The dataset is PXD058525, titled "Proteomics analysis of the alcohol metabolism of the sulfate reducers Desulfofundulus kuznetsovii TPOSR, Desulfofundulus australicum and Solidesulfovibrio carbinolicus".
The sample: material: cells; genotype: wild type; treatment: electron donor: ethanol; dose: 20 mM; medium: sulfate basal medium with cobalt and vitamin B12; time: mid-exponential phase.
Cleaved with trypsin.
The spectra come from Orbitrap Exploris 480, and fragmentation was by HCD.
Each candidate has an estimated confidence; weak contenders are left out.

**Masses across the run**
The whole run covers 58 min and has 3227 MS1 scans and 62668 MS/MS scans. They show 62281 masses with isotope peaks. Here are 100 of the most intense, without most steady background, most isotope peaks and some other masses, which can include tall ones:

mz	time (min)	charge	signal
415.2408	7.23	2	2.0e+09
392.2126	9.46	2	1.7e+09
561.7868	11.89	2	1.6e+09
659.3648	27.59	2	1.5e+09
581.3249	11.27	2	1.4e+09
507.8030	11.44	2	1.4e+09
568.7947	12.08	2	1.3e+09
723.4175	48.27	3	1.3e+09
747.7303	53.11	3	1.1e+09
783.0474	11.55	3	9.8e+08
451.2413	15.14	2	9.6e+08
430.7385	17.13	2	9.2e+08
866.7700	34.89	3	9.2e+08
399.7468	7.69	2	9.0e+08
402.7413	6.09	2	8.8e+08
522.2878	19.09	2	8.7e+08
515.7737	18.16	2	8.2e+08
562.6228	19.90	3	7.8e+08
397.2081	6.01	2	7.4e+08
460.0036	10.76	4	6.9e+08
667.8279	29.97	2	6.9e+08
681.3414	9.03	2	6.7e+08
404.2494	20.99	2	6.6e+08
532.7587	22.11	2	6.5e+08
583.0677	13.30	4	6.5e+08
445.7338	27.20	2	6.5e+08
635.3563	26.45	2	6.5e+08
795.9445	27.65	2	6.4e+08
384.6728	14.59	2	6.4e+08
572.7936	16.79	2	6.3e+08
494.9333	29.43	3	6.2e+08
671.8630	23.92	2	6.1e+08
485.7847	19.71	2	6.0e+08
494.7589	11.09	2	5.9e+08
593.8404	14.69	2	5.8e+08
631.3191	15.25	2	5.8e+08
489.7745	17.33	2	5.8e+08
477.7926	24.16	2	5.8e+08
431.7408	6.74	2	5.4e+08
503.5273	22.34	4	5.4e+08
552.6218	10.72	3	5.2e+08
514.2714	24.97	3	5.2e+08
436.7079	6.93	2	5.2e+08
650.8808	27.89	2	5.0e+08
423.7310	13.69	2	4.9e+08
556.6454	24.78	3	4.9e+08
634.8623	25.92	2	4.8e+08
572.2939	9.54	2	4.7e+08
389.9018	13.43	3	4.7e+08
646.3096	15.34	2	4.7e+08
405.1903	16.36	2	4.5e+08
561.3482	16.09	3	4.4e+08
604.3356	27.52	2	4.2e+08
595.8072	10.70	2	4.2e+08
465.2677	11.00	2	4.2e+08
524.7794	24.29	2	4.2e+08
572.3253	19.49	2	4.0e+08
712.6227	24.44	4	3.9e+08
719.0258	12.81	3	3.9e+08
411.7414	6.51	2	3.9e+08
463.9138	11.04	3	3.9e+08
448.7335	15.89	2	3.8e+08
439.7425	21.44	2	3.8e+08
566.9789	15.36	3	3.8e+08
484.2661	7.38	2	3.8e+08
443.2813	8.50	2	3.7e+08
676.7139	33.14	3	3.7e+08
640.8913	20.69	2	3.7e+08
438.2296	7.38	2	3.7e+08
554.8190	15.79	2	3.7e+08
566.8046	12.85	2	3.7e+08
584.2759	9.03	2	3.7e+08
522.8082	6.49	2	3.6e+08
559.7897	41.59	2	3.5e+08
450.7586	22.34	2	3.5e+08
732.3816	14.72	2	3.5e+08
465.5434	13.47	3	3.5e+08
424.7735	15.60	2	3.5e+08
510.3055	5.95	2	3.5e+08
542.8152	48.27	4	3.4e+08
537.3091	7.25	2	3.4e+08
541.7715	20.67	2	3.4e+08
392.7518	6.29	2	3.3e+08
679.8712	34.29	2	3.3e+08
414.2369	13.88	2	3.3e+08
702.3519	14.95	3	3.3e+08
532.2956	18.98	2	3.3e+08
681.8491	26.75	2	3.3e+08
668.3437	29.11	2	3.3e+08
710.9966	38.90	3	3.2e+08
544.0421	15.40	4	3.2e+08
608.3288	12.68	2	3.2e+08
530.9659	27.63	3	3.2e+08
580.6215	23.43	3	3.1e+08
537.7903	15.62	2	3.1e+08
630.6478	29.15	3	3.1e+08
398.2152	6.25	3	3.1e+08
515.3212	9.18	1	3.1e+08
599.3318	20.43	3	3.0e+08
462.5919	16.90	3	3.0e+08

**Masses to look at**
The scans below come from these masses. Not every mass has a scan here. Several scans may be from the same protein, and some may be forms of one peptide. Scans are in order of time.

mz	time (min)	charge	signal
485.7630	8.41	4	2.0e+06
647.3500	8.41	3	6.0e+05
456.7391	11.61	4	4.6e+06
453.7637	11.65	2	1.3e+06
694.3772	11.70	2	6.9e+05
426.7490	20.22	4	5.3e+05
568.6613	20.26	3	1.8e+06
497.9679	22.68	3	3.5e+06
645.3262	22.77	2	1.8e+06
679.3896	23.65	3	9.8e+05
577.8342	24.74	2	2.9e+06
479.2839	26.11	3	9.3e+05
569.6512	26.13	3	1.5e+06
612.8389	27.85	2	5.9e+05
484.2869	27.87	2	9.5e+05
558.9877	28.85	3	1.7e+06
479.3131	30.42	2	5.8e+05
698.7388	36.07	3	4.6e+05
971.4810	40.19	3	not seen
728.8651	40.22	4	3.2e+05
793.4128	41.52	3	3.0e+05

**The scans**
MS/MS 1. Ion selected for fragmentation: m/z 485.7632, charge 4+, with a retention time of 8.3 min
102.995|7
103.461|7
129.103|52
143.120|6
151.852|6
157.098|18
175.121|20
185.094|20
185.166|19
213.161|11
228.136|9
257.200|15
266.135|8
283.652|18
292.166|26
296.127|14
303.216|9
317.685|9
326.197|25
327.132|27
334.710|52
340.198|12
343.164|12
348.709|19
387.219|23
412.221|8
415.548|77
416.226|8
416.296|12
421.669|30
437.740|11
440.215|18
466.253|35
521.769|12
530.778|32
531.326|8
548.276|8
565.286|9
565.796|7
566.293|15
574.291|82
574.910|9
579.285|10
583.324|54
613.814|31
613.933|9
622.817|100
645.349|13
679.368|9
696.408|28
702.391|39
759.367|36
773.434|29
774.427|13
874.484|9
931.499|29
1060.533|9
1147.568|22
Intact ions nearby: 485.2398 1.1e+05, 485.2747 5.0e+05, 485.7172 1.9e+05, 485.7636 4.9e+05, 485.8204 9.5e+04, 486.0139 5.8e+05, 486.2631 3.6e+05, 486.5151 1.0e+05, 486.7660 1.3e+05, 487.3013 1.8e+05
Interpretation: KKPNDIPSEGTAGNDIKR
How sure: almost certain, 99%
Peak identities:
mz,ion
129.103,b2++
157.098,int PS-CO
175.121,y1
185.094,int PS
257.200,b2
283.652,b5-NH3++
292.166,b5++
303.216,y2
327.132,int PND
340.198,b6-NH3++
343.164,int NDI
348.709,b6++
387.219,y7++
415.548,y12+++
416.296,y3
437.740,y8++
440.215,int PNDI
466.253,y9++
521.769,y10-H2O++
530.778,y10++
531.326,y4
565.286,y11-H2O++
566.293,b5-NH3
574.291,y11++
583.324,b5
613.814,y12-H2O++
622.817,y12++
679.368,y13++
696.408,b6
702.391,y6
773.434,y7
874.484,y8
931.499,y9
1060.533,y10
1147.568,y11

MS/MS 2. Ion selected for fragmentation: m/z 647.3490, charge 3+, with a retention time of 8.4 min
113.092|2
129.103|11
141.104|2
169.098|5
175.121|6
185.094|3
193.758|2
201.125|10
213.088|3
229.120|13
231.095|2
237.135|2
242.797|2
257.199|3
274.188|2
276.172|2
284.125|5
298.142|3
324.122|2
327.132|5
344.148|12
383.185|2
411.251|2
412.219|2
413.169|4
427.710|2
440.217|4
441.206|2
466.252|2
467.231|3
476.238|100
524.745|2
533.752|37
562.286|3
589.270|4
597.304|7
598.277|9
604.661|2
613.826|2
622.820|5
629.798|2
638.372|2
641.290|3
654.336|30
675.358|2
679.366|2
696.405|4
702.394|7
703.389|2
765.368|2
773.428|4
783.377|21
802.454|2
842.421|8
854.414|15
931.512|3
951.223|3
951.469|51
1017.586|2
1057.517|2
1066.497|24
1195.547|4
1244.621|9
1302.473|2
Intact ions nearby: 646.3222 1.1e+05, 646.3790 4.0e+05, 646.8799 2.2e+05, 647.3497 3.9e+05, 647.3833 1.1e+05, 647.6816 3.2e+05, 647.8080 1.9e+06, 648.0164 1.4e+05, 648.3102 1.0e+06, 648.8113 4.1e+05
Same neutral mass as scan 1, at another charge and at about the same time. Shared peaks include scan 1's b6, y1, y6, y7, y9, y9++, y12++ and y13++.
Interpretation: KKPNDIPSEGTAGNDIKR
How sure: highly likely, 90%
Peak identities:
mz,ion
129.103,b2++
175.121,y1
257.199,b2
466.252,y9++
622.820,y12++
679.366,y13++
696.405,b6
702.394,y6
773.428,y7
842.421,y16++
931.512,y9
1244.621,y12
Further peaks fit a co-eluting peptide: VEDPAEGGEHVR [z=2] - b2 229.120, y2 274.188, b3 344.148, y3 411.251, y6 654.336, y7 783.377, y8 854.414, y9 951.469, y10 1066.497, y11 1195.547

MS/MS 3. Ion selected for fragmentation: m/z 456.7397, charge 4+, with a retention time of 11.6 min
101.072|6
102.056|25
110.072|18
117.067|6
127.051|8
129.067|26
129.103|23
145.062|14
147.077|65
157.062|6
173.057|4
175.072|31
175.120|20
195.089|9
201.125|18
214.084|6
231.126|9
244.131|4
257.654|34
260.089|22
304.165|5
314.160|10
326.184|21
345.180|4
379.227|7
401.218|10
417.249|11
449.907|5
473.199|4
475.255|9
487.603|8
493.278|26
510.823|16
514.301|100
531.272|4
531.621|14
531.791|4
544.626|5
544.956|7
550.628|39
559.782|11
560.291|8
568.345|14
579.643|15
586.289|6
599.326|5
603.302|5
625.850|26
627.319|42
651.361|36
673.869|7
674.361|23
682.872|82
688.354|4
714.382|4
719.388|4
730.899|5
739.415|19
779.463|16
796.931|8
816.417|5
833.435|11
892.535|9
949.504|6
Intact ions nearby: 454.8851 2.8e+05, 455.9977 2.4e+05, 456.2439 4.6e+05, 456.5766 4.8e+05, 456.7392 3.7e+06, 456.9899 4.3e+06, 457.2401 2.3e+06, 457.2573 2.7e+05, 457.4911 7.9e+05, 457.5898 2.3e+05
Interpretation: SSGDINDDKLKHPLER
How sure: almost certain, 99%
Peak identities:
mz,ion
102.056,immonium E
110.072,immonium H
117.067,int SG-CO
127.051,int SG-H2O
145.062,int SG
147.077,a2
157.062,b2-H2O
173.057,int GD
175.072,b2
175.120,y1
214.084,b3-H2O
244.131,int DK
257.654,y4++
260.089,int SGD
304.165,y2
326.184,y5++
379.227,y9+++
417.249,y3
473.199,int NDDK
493.278,y12+++
510.823,y8++
514.301,y4
531.621,y13+++
550.628,y14+++
579.643,y15+++
625.850,y10++
651.361,y5
673.869,y11-H2O++
674.361,y11-NH3++
682.872,y11++
730.899,y12-NH3++
739.415,y12++
779.463,y6
796.931,y13++
816.417,b15-H2O++
892.535,y7

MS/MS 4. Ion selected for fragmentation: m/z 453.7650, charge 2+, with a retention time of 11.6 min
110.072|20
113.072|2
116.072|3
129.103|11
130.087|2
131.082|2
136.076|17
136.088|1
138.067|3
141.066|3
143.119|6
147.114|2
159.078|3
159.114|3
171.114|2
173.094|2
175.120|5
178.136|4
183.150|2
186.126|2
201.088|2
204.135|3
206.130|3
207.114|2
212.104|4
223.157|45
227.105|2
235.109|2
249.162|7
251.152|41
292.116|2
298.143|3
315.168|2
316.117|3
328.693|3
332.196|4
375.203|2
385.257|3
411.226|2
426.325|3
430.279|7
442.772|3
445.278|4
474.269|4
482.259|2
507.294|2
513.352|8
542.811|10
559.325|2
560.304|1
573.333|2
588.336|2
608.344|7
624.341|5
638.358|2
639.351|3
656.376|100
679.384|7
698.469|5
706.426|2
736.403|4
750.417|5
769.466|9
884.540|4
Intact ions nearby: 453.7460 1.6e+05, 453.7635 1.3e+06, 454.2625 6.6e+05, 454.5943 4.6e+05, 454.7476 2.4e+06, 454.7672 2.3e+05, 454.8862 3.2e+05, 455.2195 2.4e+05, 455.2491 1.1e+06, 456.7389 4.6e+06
Interpretation: HLPEALAR
How sure: almost certain, 99%
Peak identities:
mz,ion
110.072,immonium H
173.094,int EA-CO
175.120,y1
201.088,int EA
223.157,a2
227.105,int PE
251.152,b2
298.143,int PEA
328.693,y6++
411.226,int LPEA
430.279,y4
559.325,y5
639.351,y6-NH3
656.376,y6
769.466,y7
Further peaks fit a co-eluting peptide: GTAAYLQGK [z=2] - y1 147.114, b2 159.078, y2 204.135, y3 332.196, y4 445.278, y5 608.344, y6 679.384, y7 750.417

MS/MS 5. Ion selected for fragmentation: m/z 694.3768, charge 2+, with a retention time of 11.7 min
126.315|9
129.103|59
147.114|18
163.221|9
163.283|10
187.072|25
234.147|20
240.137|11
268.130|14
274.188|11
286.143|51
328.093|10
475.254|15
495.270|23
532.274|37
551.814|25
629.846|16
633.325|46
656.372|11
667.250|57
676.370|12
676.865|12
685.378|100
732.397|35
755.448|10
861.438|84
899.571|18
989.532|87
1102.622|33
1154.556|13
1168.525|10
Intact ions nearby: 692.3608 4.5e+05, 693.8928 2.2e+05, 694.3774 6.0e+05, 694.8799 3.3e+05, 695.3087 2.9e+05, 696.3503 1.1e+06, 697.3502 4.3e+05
Interpretation: EGVIKEVTGPSGSK
How sure: almost certain, 99%
Peak identities:
mz,ion
129.103,y1-H2O
147.114,y1
187.072,b2
234.147,y2
268.130,b3-H2O
286.143,b3
475.254,y5
495.270,y10++
532.274,y6
551.814,y11++
633.325,y7
656.372,b6
685.378,precursor-H2O++
732.397,y8
861.438,y9
989.532,y10
1102.622,y11

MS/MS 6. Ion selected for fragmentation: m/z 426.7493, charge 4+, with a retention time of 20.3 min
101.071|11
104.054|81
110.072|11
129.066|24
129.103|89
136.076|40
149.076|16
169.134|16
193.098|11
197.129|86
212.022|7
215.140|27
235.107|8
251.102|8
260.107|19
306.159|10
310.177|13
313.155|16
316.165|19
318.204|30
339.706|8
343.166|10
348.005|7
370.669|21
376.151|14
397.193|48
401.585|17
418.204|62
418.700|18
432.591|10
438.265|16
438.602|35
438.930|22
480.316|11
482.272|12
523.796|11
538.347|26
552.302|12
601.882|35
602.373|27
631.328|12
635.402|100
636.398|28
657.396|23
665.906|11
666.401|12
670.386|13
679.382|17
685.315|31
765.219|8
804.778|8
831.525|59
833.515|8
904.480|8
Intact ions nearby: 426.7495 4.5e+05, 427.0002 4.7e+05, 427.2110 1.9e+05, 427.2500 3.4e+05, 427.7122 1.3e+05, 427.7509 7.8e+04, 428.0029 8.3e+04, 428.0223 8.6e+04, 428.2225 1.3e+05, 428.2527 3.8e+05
Interpretation: EIMQSGVKPVPLHLR
How sure: highly likely, 90%
Peak identities:
mz,ion
101.071,immonium Q
104.054,immonium M
110.072,immonium H
215.140,a2
318.204,y5++
401.585,y11+++
480.316,y8++
538.347,y4
601.882,y11++
635.402,y5
657.396,y12-NH3++
665.906,y12++
831.525,y7

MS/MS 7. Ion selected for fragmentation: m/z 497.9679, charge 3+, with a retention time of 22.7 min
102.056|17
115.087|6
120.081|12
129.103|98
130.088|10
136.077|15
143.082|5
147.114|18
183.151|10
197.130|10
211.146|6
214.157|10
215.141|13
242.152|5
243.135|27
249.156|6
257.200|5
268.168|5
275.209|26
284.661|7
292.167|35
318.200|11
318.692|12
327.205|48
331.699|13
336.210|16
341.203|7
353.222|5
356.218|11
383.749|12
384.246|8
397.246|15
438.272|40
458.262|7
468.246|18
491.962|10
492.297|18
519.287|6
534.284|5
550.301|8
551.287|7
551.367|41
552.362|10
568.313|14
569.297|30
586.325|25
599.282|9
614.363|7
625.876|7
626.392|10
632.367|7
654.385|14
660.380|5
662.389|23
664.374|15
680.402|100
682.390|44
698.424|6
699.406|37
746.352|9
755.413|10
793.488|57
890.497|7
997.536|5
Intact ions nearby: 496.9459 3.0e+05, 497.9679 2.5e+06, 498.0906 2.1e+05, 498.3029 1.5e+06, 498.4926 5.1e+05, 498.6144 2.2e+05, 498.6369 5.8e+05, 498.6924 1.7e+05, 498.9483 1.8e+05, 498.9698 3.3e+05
Interpretation: QLKDTIIEIYKK
How sure: almost certain, 99%
Peak identities:
mz,ion
102.056,immonium E
129.103,y1-H2O
130.088,y1-NH3
136.077,immonium Y
147.114,y1
197.130,int TI-H2O
214.157,a2
215.141,int TI
242.152,b2
243.135,int IE
257.200,y2-H2O
275.209,y2
284.661,b5-H2O++
292.167,int YK
331.699,y5-H2O++
341.203,b6-H2O++
353.222,b3-NH3
356.218,int IIE
397.246,y6++
438.272,y3
458.262,int LKDT
468.246,b4-NH3
491.962,precursor-H2O+++
492.297,precursor-NH3+++
519.287,int IEIY
568.313,b5-H2O
569.297,b5-NH3
586.325,b5
625.876,y10++
662.389,y5-H2O
680.402,y5
682.390,b6-NH3
699.406,b6
793.488,y6

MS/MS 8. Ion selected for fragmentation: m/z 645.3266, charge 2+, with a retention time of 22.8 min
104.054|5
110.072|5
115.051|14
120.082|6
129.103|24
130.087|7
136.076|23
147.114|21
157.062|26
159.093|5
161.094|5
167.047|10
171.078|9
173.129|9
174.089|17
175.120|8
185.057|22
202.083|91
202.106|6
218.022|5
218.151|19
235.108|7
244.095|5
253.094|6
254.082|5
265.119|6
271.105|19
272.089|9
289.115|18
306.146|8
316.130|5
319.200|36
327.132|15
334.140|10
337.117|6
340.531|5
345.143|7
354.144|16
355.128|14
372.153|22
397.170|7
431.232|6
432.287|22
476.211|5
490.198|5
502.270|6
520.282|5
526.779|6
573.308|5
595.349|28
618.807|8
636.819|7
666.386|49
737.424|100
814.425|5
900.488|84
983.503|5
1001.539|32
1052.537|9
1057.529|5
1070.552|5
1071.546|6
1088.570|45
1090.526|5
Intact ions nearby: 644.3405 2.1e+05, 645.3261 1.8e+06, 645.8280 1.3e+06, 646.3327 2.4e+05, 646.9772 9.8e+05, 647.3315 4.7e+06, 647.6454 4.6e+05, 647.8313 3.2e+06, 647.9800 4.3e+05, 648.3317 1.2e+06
Interpretation: SNSTYAAYLTAK
How sure: almost certain, 99%
Peak identities:
mz,ion
129.103,y1-H2O
130.087,y1-NH3
136.076,immonium Y
147.114,y1
174.089,a2
185.057,b2-NH3
202.083,b2
218.151,y2
235.108,int YA
265.119,int TY
271.105,b3-H2O
272.089,b3-NH3
289.115,b3
306.146,int YAA
319.200,y3
372.153,b4-H2O
432.287,y4
595.349,y5
636.819,precursor-NH3++
666.386,y6
737.424,y7
900.488,y8
1001.539,y9
1070.552,y10-H2O
1071.546,y10-NH3
1088.570,y10

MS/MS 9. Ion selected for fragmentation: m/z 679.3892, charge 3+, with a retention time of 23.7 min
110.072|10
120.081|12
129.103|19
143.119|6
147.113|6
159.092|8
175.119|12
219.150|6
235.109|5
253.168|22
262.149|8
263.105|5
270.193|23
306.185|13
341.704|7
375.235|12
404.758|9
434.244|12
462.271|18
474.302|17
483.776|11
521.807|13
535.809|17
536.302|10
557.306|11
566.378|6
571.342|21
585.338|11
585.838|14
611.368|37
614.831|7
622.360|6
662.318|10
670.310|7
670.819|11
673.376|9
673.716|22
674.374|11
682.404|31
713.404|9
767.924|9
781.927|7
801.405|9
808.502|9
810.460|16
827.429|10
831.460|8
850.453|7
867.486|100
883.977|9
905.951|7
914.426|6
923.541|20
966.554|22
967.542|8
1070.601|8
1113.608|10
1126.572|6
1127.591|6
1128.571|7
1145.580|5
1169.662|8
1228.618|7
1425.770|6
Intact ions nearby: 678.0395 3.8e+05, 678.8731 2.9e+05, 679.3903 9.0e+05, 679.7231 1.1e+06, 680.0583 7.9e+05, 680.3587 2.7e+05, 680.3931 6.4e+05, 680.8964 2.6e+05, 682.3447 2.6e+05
Interpretation: IRPAKLEDFVGQAHVISR
How sure: almost certain, 99%
Peak identities:
mz,ion
110.072,immonium H
120.081,immonium F
175.119,y1
235.109,int DF-CO
253.168,b2-NH3
262.149,y2
263.105,int DF
270.193,b2
306.185,y5++
341.704,y6++
375.235,y3
404.758,b7++
434.244,y8++
462.271,b8++
474.302,y4
483.776,y9++
535.809,b9++
557.306,y10++
566.378,b5
585.338,b10++
585.838,b10++ 13C
611.368,y5
614.831,y11++
673.376,precursor-H2O+++
673.716,precursor-NH3+++
682.404,y6
713.404,b13++
781.927,b14++
808.502,b7
810.460,y7
831.460,b15++
850.453,y8-NH3
867.486,y8
883.977,y16++
923.541,b8
966.554,y9
1070.601,b9
1113.608,y10
1169.662,b10
1425.770,b13

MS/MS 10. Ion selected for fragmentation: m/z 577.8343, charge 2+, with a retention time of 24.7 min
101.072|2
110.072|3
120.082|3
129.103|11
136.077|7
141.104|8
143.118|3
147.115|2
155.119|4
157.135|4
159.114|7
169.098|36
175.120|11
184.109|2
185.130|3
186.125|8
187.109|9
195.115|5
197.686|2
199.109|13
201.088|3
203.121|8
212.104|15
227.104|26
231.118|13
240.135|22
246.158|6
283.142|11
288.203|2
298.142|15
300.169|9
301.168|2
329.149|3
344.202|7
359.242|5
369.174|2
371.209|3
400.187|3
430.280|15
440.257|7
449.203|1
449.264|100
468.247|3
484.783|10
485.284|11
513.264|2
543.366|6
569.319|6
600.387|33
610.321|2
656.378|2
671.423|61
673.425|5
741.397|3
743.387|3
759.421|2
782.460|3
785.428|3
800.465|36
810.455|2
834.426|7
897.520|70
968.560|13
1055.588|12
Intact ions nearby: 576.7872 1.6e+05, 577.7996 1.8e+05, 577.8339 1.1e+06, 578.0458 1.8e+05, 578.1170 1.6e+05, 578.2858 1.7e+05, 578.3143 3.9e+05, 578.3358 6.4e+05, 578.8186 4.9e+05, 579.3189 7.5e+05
Interpretation: VSAPEAGLAALR
How sure: almost certain, 99%
Peak identities:
mz,ion
157.135,int LA-CO
159.114,a2
169.098,b2-H2O
175.120,y1
185.130,int LA
187.109,b2
199.109,int PE-CO
201.088,int EA
227.104,int PE
240.135,b3-H2O
288.203,y2
298.142,int APE
359.242,y3
430.280,y4
440.257,y9-H2O++
449.264,y9++
468.247,int PEAGL
484.783,y10++
485.284,y10++ 13C
543.366,y5
569.319,precursor-NH3++
600.387,y6
671.423,y7
782.460,y8-H2O
800.465,y8
897.520,y9
968.560,y10
1055.588,y11

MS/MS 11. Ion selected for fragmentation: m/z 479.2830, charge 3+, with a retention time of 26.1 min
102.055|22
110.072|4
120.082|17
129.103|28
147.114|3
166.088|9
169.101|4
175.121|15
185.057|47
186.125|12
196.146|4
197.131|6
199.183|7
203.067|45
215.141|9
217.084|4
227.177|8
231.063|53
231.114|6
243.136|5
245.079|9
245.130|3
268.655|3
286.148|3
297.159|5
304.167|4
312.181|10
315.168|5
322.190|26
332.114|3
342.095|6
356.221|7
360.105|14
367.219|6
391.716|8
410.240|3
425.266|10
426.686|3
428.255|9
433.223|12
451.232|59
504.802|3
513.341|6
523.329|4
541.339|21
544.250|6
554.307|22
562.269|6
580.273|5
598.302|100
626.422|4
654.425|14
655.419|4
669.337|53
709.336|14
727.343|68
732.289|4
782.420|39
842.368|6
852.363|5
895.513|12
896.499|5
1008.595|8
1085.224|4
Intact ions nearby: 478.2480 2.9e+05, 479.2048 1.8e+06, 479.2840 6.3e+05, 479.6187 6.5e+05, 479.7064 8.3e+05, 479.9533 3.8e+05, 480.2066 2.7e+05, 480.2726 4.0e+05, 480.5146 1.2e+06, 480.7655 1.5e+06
Interpretation: GKEILILDELHR
How sure: almost certain, 99%
Peak identities:
mz,ion
102.055,immonium E
110.072,immonium H
169.101,b2-NH3
175.121,y1
186.125,b2
268.655,y4-H2O++
297.159,b3-H2O
312.181,y2
315.168,b3
356.221,int EIL
391.716,y6++
410.240,b4-H2O
425.266,y3
428.255,b4
504.802,y8++
513.341,a5
523.329,b5-H2O
541.339,b5
554.307,y4
654.425,b6
669.337,y5
782.420,y6
895.513,y7
1008.595,y8
Further peaks fit a co-eluting peptide: DDEFERF [z=2] - y1 166.088, b2 231.063, y2 322.190, b3 360.105, y3 451.232, y4 598.302, y5 727.343

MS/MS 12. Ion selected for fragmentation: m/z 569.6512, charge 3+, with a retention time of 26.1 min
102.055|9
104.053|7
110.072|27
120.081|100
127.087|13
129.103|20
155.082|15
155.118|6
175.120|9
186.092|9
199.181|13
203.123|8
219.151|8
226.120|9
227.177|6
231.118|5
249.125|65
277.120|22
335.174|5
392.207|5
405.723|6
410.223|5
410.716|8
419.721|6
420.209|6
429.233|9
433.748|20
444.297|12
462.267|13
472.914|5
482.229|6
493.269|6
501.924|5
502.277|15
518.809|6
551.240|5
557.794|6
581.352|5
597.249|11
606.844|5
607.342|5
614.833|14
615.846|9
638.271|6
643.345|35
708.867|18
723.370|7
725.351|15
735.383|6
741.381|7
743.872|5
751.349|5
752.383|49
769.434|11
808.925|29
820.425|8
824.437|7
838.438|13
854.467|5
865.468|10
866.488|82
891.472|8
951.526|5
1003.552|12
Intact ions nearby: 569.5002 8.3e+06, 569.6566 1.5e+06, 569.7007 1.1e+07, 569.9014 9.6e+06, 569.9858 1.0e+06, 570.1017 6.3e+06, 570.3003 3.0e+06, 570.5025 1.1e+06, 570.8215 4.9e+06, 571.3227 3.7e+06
Interpretation: VMFVQSENSLVGLKR
How sure: about even, 60%
Peak identities:
mz,ion
102.055,immonium E
104.053,immonium M
120.081,immonium F
175.120,y1
203.123,a2
231.118,b2
606.844,y11-H2O++
607.342,y11-NH3++
615.846,y11++

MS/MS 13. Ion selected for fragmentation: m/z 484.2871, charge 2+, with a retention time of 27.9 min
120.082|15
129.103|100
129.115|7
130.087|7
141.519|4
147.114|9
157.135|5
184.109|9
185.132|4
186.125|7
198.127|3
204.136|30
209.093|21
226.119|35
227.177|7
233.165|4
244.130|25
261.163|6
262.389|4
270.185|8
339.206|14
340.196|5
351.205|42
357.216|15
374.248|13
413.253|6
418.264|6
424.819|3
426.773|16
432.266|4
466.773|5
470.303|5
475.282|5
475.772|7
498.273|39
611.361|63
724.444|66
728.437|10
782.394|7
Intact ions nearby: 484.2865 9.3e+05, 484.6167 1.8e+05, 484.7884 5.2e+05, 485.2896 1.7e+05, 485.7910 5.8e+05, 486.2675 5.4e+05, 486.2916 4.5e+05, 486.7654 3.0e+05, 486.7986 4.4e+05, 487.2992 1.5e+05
Interpretation: DKLLFFGK
How sure: almost certain, 99%
Peak identities:
mz,ion
120.082,immonium F
129.103,y1-H2O
130.087,y1-NH3
147.114,y1
186.125,y2-H2O
204.136,y2
226.119,b2-H2O
227.177,int LL
233.165,int LF-CO
244.130,b2
261.163,int LF
339.206,b3-H2O
351.205,y3
357.216,b3
374.248,int LLF
418.264,y7-NH3++
426.773,y7++
470.303,b4
475.282,precursor-H2O++
475.772,precursor-NH3++
498.273,y4
611.361,y5
724.444,y6

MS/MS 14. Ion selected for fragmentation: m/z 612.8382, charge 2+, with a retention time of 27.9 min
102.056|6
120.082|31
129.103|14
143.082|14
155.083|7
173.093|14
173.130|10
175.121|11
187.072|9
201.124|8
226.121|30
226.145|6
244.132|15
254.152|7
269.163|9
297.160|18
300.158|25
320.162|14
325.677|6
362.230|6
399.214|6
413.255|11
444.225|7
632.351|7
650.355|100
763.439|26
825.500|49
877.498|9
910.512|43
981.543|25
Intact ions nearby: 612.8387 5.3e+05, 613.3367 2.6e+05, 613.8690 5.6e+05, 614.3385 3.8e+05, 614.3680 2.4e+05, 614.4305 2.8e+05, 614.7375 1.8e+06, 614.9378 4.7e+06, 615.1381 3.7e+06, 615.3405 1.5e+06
Interpretation: AATAFLPASTFK
How sure: highly likely, 90%
Peak identities:
mz,ion
120.082,immonium F
129.103,y1-H2O
143.082,b2
155.083,int AT-H2O
173.093,int AT
226.121,b3-H2O
244.132,b3
297.160,b4-H2O
320.162,int TAF
325.677,y6++
444.225,b5-H2O
632.351,y6-H2O
650.355,y6
763.439,y7
910.512,y8
981.543,y9

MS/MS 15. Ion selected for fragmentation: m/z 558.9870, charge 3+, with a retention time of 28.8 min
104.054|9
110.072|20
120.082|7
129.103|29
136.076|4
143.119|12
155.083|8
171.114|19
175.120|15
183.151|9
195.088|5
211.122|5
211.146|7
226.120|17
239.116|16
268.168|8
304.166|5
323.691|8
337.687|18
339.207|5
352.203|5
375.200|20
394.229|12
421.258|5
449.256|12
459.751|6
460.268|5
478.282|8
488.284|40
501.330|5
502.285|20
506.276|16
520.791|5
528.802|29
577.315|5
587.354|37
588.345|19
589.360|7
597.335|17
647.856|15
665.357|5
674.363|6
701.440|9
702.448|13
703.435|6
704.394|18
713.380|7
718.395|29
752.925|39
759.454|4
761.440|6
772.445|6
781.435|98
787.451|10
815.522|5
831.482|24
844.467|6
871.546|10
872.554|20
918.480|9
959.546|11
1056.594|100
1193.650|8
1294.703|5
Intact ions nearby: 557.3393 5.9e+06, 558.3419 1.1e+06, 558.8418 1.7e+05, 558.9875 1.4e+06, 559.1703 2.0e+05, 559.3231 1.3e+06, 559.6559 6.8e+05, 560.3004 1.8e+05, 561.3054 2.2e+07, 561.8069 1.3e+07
Interpretation: LGPLTHPQLMVLAER
How sure: almost certain, 99%
Peak identities:
mz,ion
104.054,immonium M
110.072,immonium H
143.119,a2
155.083,int GP
171.114,b2
175.120,y1
183.151,int PL-CO
211.122,int TH-CO
211.146,int PL
226.120,int PQ
239.116,int TH
268.168,b3
304.166,y2
339.207,int PQL
352.203,int LTH
375.200,y3
449.256,int PLTH
488.284,y4
502.285,y13+++
528.802,y9++
587.354,y5
597.335,y10++
647.856,y11++
674.363,int PLTHPQ
704.394,y12++
718.395,y6
752.925,y13++
781.435,y14++
831.482,y7
844.467,b8
959.546,y8
1056.594,y9
1193.650,y10
1294.703,y11

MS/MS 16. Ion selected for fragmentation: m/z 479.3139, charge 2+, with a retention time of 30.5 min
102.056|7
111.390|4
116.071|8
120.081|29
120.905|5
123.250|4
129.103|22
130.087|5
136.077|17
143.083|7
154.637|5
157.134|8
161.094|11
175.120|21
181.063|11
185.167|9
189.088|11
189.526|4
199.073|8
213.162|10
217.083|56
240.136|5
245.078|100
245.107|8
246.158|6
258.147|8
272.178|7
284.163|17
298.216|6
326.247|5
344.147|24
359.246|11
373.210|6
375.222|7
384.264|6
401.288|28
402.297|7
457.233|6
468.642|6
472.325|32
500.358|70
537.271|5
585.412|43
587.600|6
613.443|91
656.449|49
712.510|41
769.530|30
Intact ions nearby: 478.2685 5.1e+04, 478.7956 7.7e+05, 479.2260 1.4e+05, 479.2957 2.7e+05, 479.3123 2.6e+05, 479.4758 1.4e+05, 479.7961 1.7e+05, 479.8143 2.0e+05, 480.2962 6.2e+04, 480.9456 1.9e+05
Interpretation: STLALILAR
How sure: almost certain, 99%
Peak identities:
mz,ion
161.094,a2
175.120,y1
189.088,b2
246.158,y2
284.163,b3-H2O
298.216,int LAL
359.246,y3
373.210,b4
472.325,y4
585.412,y5
656.449,y6
769.530,y7
Further peaks fit a co-eluting peptide: DEVLVILR [z=2] - b2 245.078, b3 344.147, y3 401.288, b4 457.233, y4 500.358, y5 613.443, y6 712.510

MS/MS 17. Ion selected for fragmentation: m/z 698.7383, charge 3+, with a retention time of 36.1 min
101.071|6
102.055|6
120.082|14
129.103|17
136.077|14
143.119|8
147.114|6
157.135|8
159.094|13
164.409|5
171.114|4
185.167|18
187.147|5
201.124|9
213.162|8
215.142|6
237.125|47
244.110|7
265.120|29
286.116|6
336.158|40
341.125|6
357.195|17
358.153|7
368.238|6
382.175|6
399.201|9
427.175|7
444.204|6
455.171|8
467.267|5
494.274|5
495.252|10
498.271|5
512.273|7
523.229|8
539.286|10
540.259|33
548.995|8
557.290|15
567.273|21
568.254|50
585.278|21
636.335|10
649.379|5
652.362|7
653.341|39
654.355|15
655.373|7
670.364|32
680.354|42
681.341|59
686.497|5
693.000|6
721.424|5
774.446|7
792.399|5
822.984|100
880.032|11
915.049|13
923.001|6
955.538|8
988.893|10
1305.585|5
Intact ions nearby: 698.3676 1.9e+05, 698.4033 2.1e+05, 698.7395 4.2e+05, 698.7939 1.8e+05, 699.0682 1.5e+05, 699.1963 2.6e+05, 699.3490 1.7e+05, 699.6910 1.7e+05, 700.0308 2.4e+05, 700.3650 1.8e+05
Interpretation: TYAIPPDVIRDKLLFFGK selected as M+1
How sure: highly likely, 85%
Peak identities:
mz,ion
120.082,immonium F
129.103,y1-H2O
136.077,immonium Y
147.114,y1
237.125,a2
265.120,b2
336.158,b3
498.271,y4
822.984,y14++
915.049,y16++

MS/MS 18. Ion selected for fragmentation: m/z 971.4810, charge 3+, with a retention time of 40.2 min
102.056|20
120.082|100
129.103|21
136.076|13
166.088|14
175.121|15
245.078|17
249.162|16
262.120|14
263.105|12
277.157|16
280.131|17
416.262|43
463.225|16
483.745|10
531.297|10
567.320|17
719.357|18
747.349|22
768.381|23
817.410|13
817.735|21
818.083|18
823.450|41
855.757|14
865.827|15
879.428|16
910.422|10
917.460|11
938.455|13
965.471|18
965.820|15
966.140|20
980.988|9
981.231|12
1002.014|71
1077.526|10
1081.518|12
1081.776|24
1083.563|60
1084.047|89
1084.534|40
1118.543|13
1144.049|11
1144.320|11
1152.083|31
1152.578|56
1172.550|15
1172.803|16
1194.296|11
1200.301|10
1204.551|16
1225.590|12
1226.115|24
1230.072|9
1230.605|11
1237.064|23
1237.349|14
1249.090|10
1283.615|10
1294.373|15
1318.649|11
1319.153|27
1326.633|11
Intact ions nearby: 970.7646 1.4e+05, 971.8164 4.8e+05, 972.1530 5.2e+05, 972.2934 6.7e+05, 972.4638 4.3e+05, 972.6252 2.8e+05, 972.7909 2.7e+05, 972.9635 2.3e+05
Interpretation: YLADFHYGNADIGGGIDRFWLDGALR
How sure: highly likely, 90%
Peak identities:
mz,ion
120.082,immonium F
136.076,immonium Y
175.121,y1
249.162,a2
277.157,b2
416.262,y4
463.225,b4
531.297,y5
567.320,y9++
719.357,a6
747.349,b6
823.450,y15++
855.757,y23+++
910.422,b7
965.471,precursor-H2O+++
965.820,precursor-NH3+++
1002.014,y19++
1083.563,y20++
1152.083,y21++
1152.578,y21++ 13C
1225.590,y22++
1249.090,b22++
1318.649,y24++
1319.153,y24++ 13C

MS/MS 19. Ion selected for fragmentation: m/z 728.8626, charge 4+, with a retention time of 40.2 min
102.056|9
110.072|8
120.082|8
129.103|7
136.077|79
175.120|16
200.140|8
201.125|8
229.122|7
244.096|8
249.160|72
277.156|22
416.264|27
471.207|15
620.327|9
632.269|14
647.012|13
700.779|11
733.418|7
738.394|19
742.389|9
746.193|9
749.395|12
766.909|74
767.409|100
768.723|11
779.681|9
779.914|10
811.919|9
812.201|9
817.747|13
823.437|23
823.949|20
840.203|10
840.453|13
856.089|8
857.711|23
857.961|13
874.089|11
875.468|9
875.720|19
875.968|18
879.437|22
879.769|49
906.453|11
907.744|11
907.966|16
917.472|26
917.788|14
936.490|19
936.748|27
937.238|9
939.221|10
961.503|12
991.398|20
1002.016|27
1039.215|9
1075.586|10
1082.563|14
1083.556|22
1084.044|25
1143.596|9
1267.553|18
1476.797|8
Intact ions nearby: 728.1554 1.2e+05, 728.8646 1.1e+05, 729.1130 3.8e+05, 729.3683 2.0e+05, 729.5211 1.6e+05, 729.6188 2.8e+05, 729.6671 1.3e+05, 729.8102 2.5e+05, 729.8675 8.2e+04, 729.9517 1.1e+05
Same neutral mass as scan 18, in a different charge state and at about the same time. Recurring here: that scan's b2, y1, y4, y15++, y19++ and y20++.
Interpretation: YLADFHYGNADIGGGIDRFWLDGALR
How sure: highly likely, 90%
Peak identities:
mz,ion
110.072,immonium H
120.082,immonium F
136.077,immonium Y
175.120,y1
244.096,int DGA
249.160,a2
277.156,b2
416.264,y4
738.394,y13++
766.909,y14++
767.409,y14++ 13C
823.437,y15++
879.437,y24+++
879.769,y24+++ 13C
907.966,y17-NH3++
1002.016,y19++
1083.556,y20++
1267.553,b11

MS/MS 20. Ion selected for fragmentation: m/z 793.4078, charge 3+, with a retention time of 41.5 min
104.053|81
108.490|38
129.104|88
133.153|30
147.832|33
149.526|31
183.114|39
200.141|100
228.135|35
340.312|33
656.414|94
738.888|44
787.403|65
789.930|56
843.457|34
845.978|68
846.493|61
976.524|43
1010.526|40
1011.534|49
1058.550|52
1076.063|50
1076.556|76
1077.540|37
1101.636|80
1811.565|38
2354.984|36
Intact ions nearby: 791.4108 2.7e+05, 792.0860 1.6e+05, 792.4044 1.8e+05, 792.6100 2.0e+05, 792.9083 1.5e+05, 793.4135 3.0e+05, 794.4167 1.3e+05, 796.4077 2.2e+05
Interpretation: QVMDDVLTMMITDKTPTAVLR
How sure: more likely than not, 80%
Peak identities:
mz,ion
104.053,immonium M
200.141,a2
228.135,b2
656.414,y6
738.888,y13++
787.403,precursor-H2O+++
845.978,y15++
1010.526,y18++
1076.063,y19++
1076.556,y19++ 13C
1101.636,y10

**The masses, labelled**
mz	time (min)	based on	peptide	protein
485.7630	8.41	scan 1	KKPNDIPSEGTAGNDIKR	Recombinase RecA (A0A4P6HT58)
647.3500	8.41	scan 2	KKPNDIPSEGTAGNDIKR	Recombinase RecA (A0A4P6HT58)
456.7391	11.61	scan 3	SSGDINDDKLKHPLER	Recombinase RecA (A0A4P6HT58)
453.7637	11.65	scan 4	HLPEALAR	Replication-associated recombination protein A (A0A4P6HJG1)
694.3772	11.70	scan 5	EGVIKEVTGPSGSK	Recombinase RecA (A0A4P6HT58)
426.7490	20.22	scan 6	EIMQSGVKPVPLHLR	Replication-associated recombination protein A (A0A4P6HJG1)
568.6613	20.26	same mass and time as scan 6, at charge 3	EIMQSGVKPVPLHLR	Replication-associated recombination protein A (A0A4P6HJG1)
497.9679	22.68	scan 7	QLKDTIIEIYKK	Recombinase RecA (A0A4P6HT58)
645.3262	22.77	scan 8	SNSTYAAYLTAK	Replication-associated recombination protein A (A0A4P6HJG1)
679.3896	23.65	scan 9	IRPAKLEDFVGQAHVISR	Replication-associated recombination protein A (A0A4P6HJG1)
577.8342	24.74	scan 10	VSAPEAGLAALR	Replication-associated recombination protein A (A0A4P6HJG1)
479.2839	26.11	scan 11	GKEILILDELHR	Replication-associated recombination protein A (A0A4P6HJG1)
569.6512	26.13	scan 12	VMFVQSENSLVGLKR (uncertain)	Recombinase RecA (A0A4P6HT58), if the peptide is right
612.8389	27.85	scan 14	AATAFLPASTFK	Beta-lactamase (A0A4P6HP49)
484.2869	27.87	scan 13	DKLLFFGK	Recombinase RecA (A0A4P6HT58)
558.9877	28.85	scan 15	LGPLTHPQLMVLAER	Replication-associated recombination protein A (A0A4P6HJG1)
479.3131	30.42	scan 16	STLALILAR	Replication-associated recombination protein A (A0A4P6HJG1)
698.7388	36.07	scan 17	TYAIPPDVIRDKLLFFGK selected as M+1	Recombinase RecA (A0A4P6HT58)
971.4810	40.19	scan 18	YLADFHYGNADIGGGIDRFWLDGALR	Beta-lactamase (A0A4P6HP49)
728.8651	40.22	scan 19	YLADFHYGNADIGGGIDRFWLDGALR	Beta-lactamase (A0A4P6HP49)
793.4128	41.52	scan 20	QVMDDVLTMMITDKTPTAVLR (uncertain)	Beta-lactamase (A0A4P6HP49), if the peptide is right

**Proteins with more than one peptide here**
- Scans 1, 2, 3, 5, 7, 13 and 17: 6 peptides of Recombinase RecA (C3Y92_15825, A0A4P6HT58, Solidesulfovibrio carbinolicus). These scans cover residues 441-458, 464-479, 642-671 and 675-688 of its 692 residues. Scan 12 may belong here too.
- Scans 4, 6, 8, 9, 10, 11, 15 and 16: 8 peptides of Replication-associated recombination protein A (C3Y92_08330, A0A4P6HJG1, Solidesulfovibrio carbinolicus). These scans cover residues 15-32, 56-64, 73-84, 89-100, 145-159, 210-217, 316-327 and 329-343 of its 408 residues.
- Scans 14, 18 and 19: 2 peptides of Beta-lactamase (C3Y92_18075, A0A4P6HP49, Solidesulfovibrio carbinolicus). These scans cover residues 63-74 and 139-164 of its 268 residues. Scan 20 may belong here too.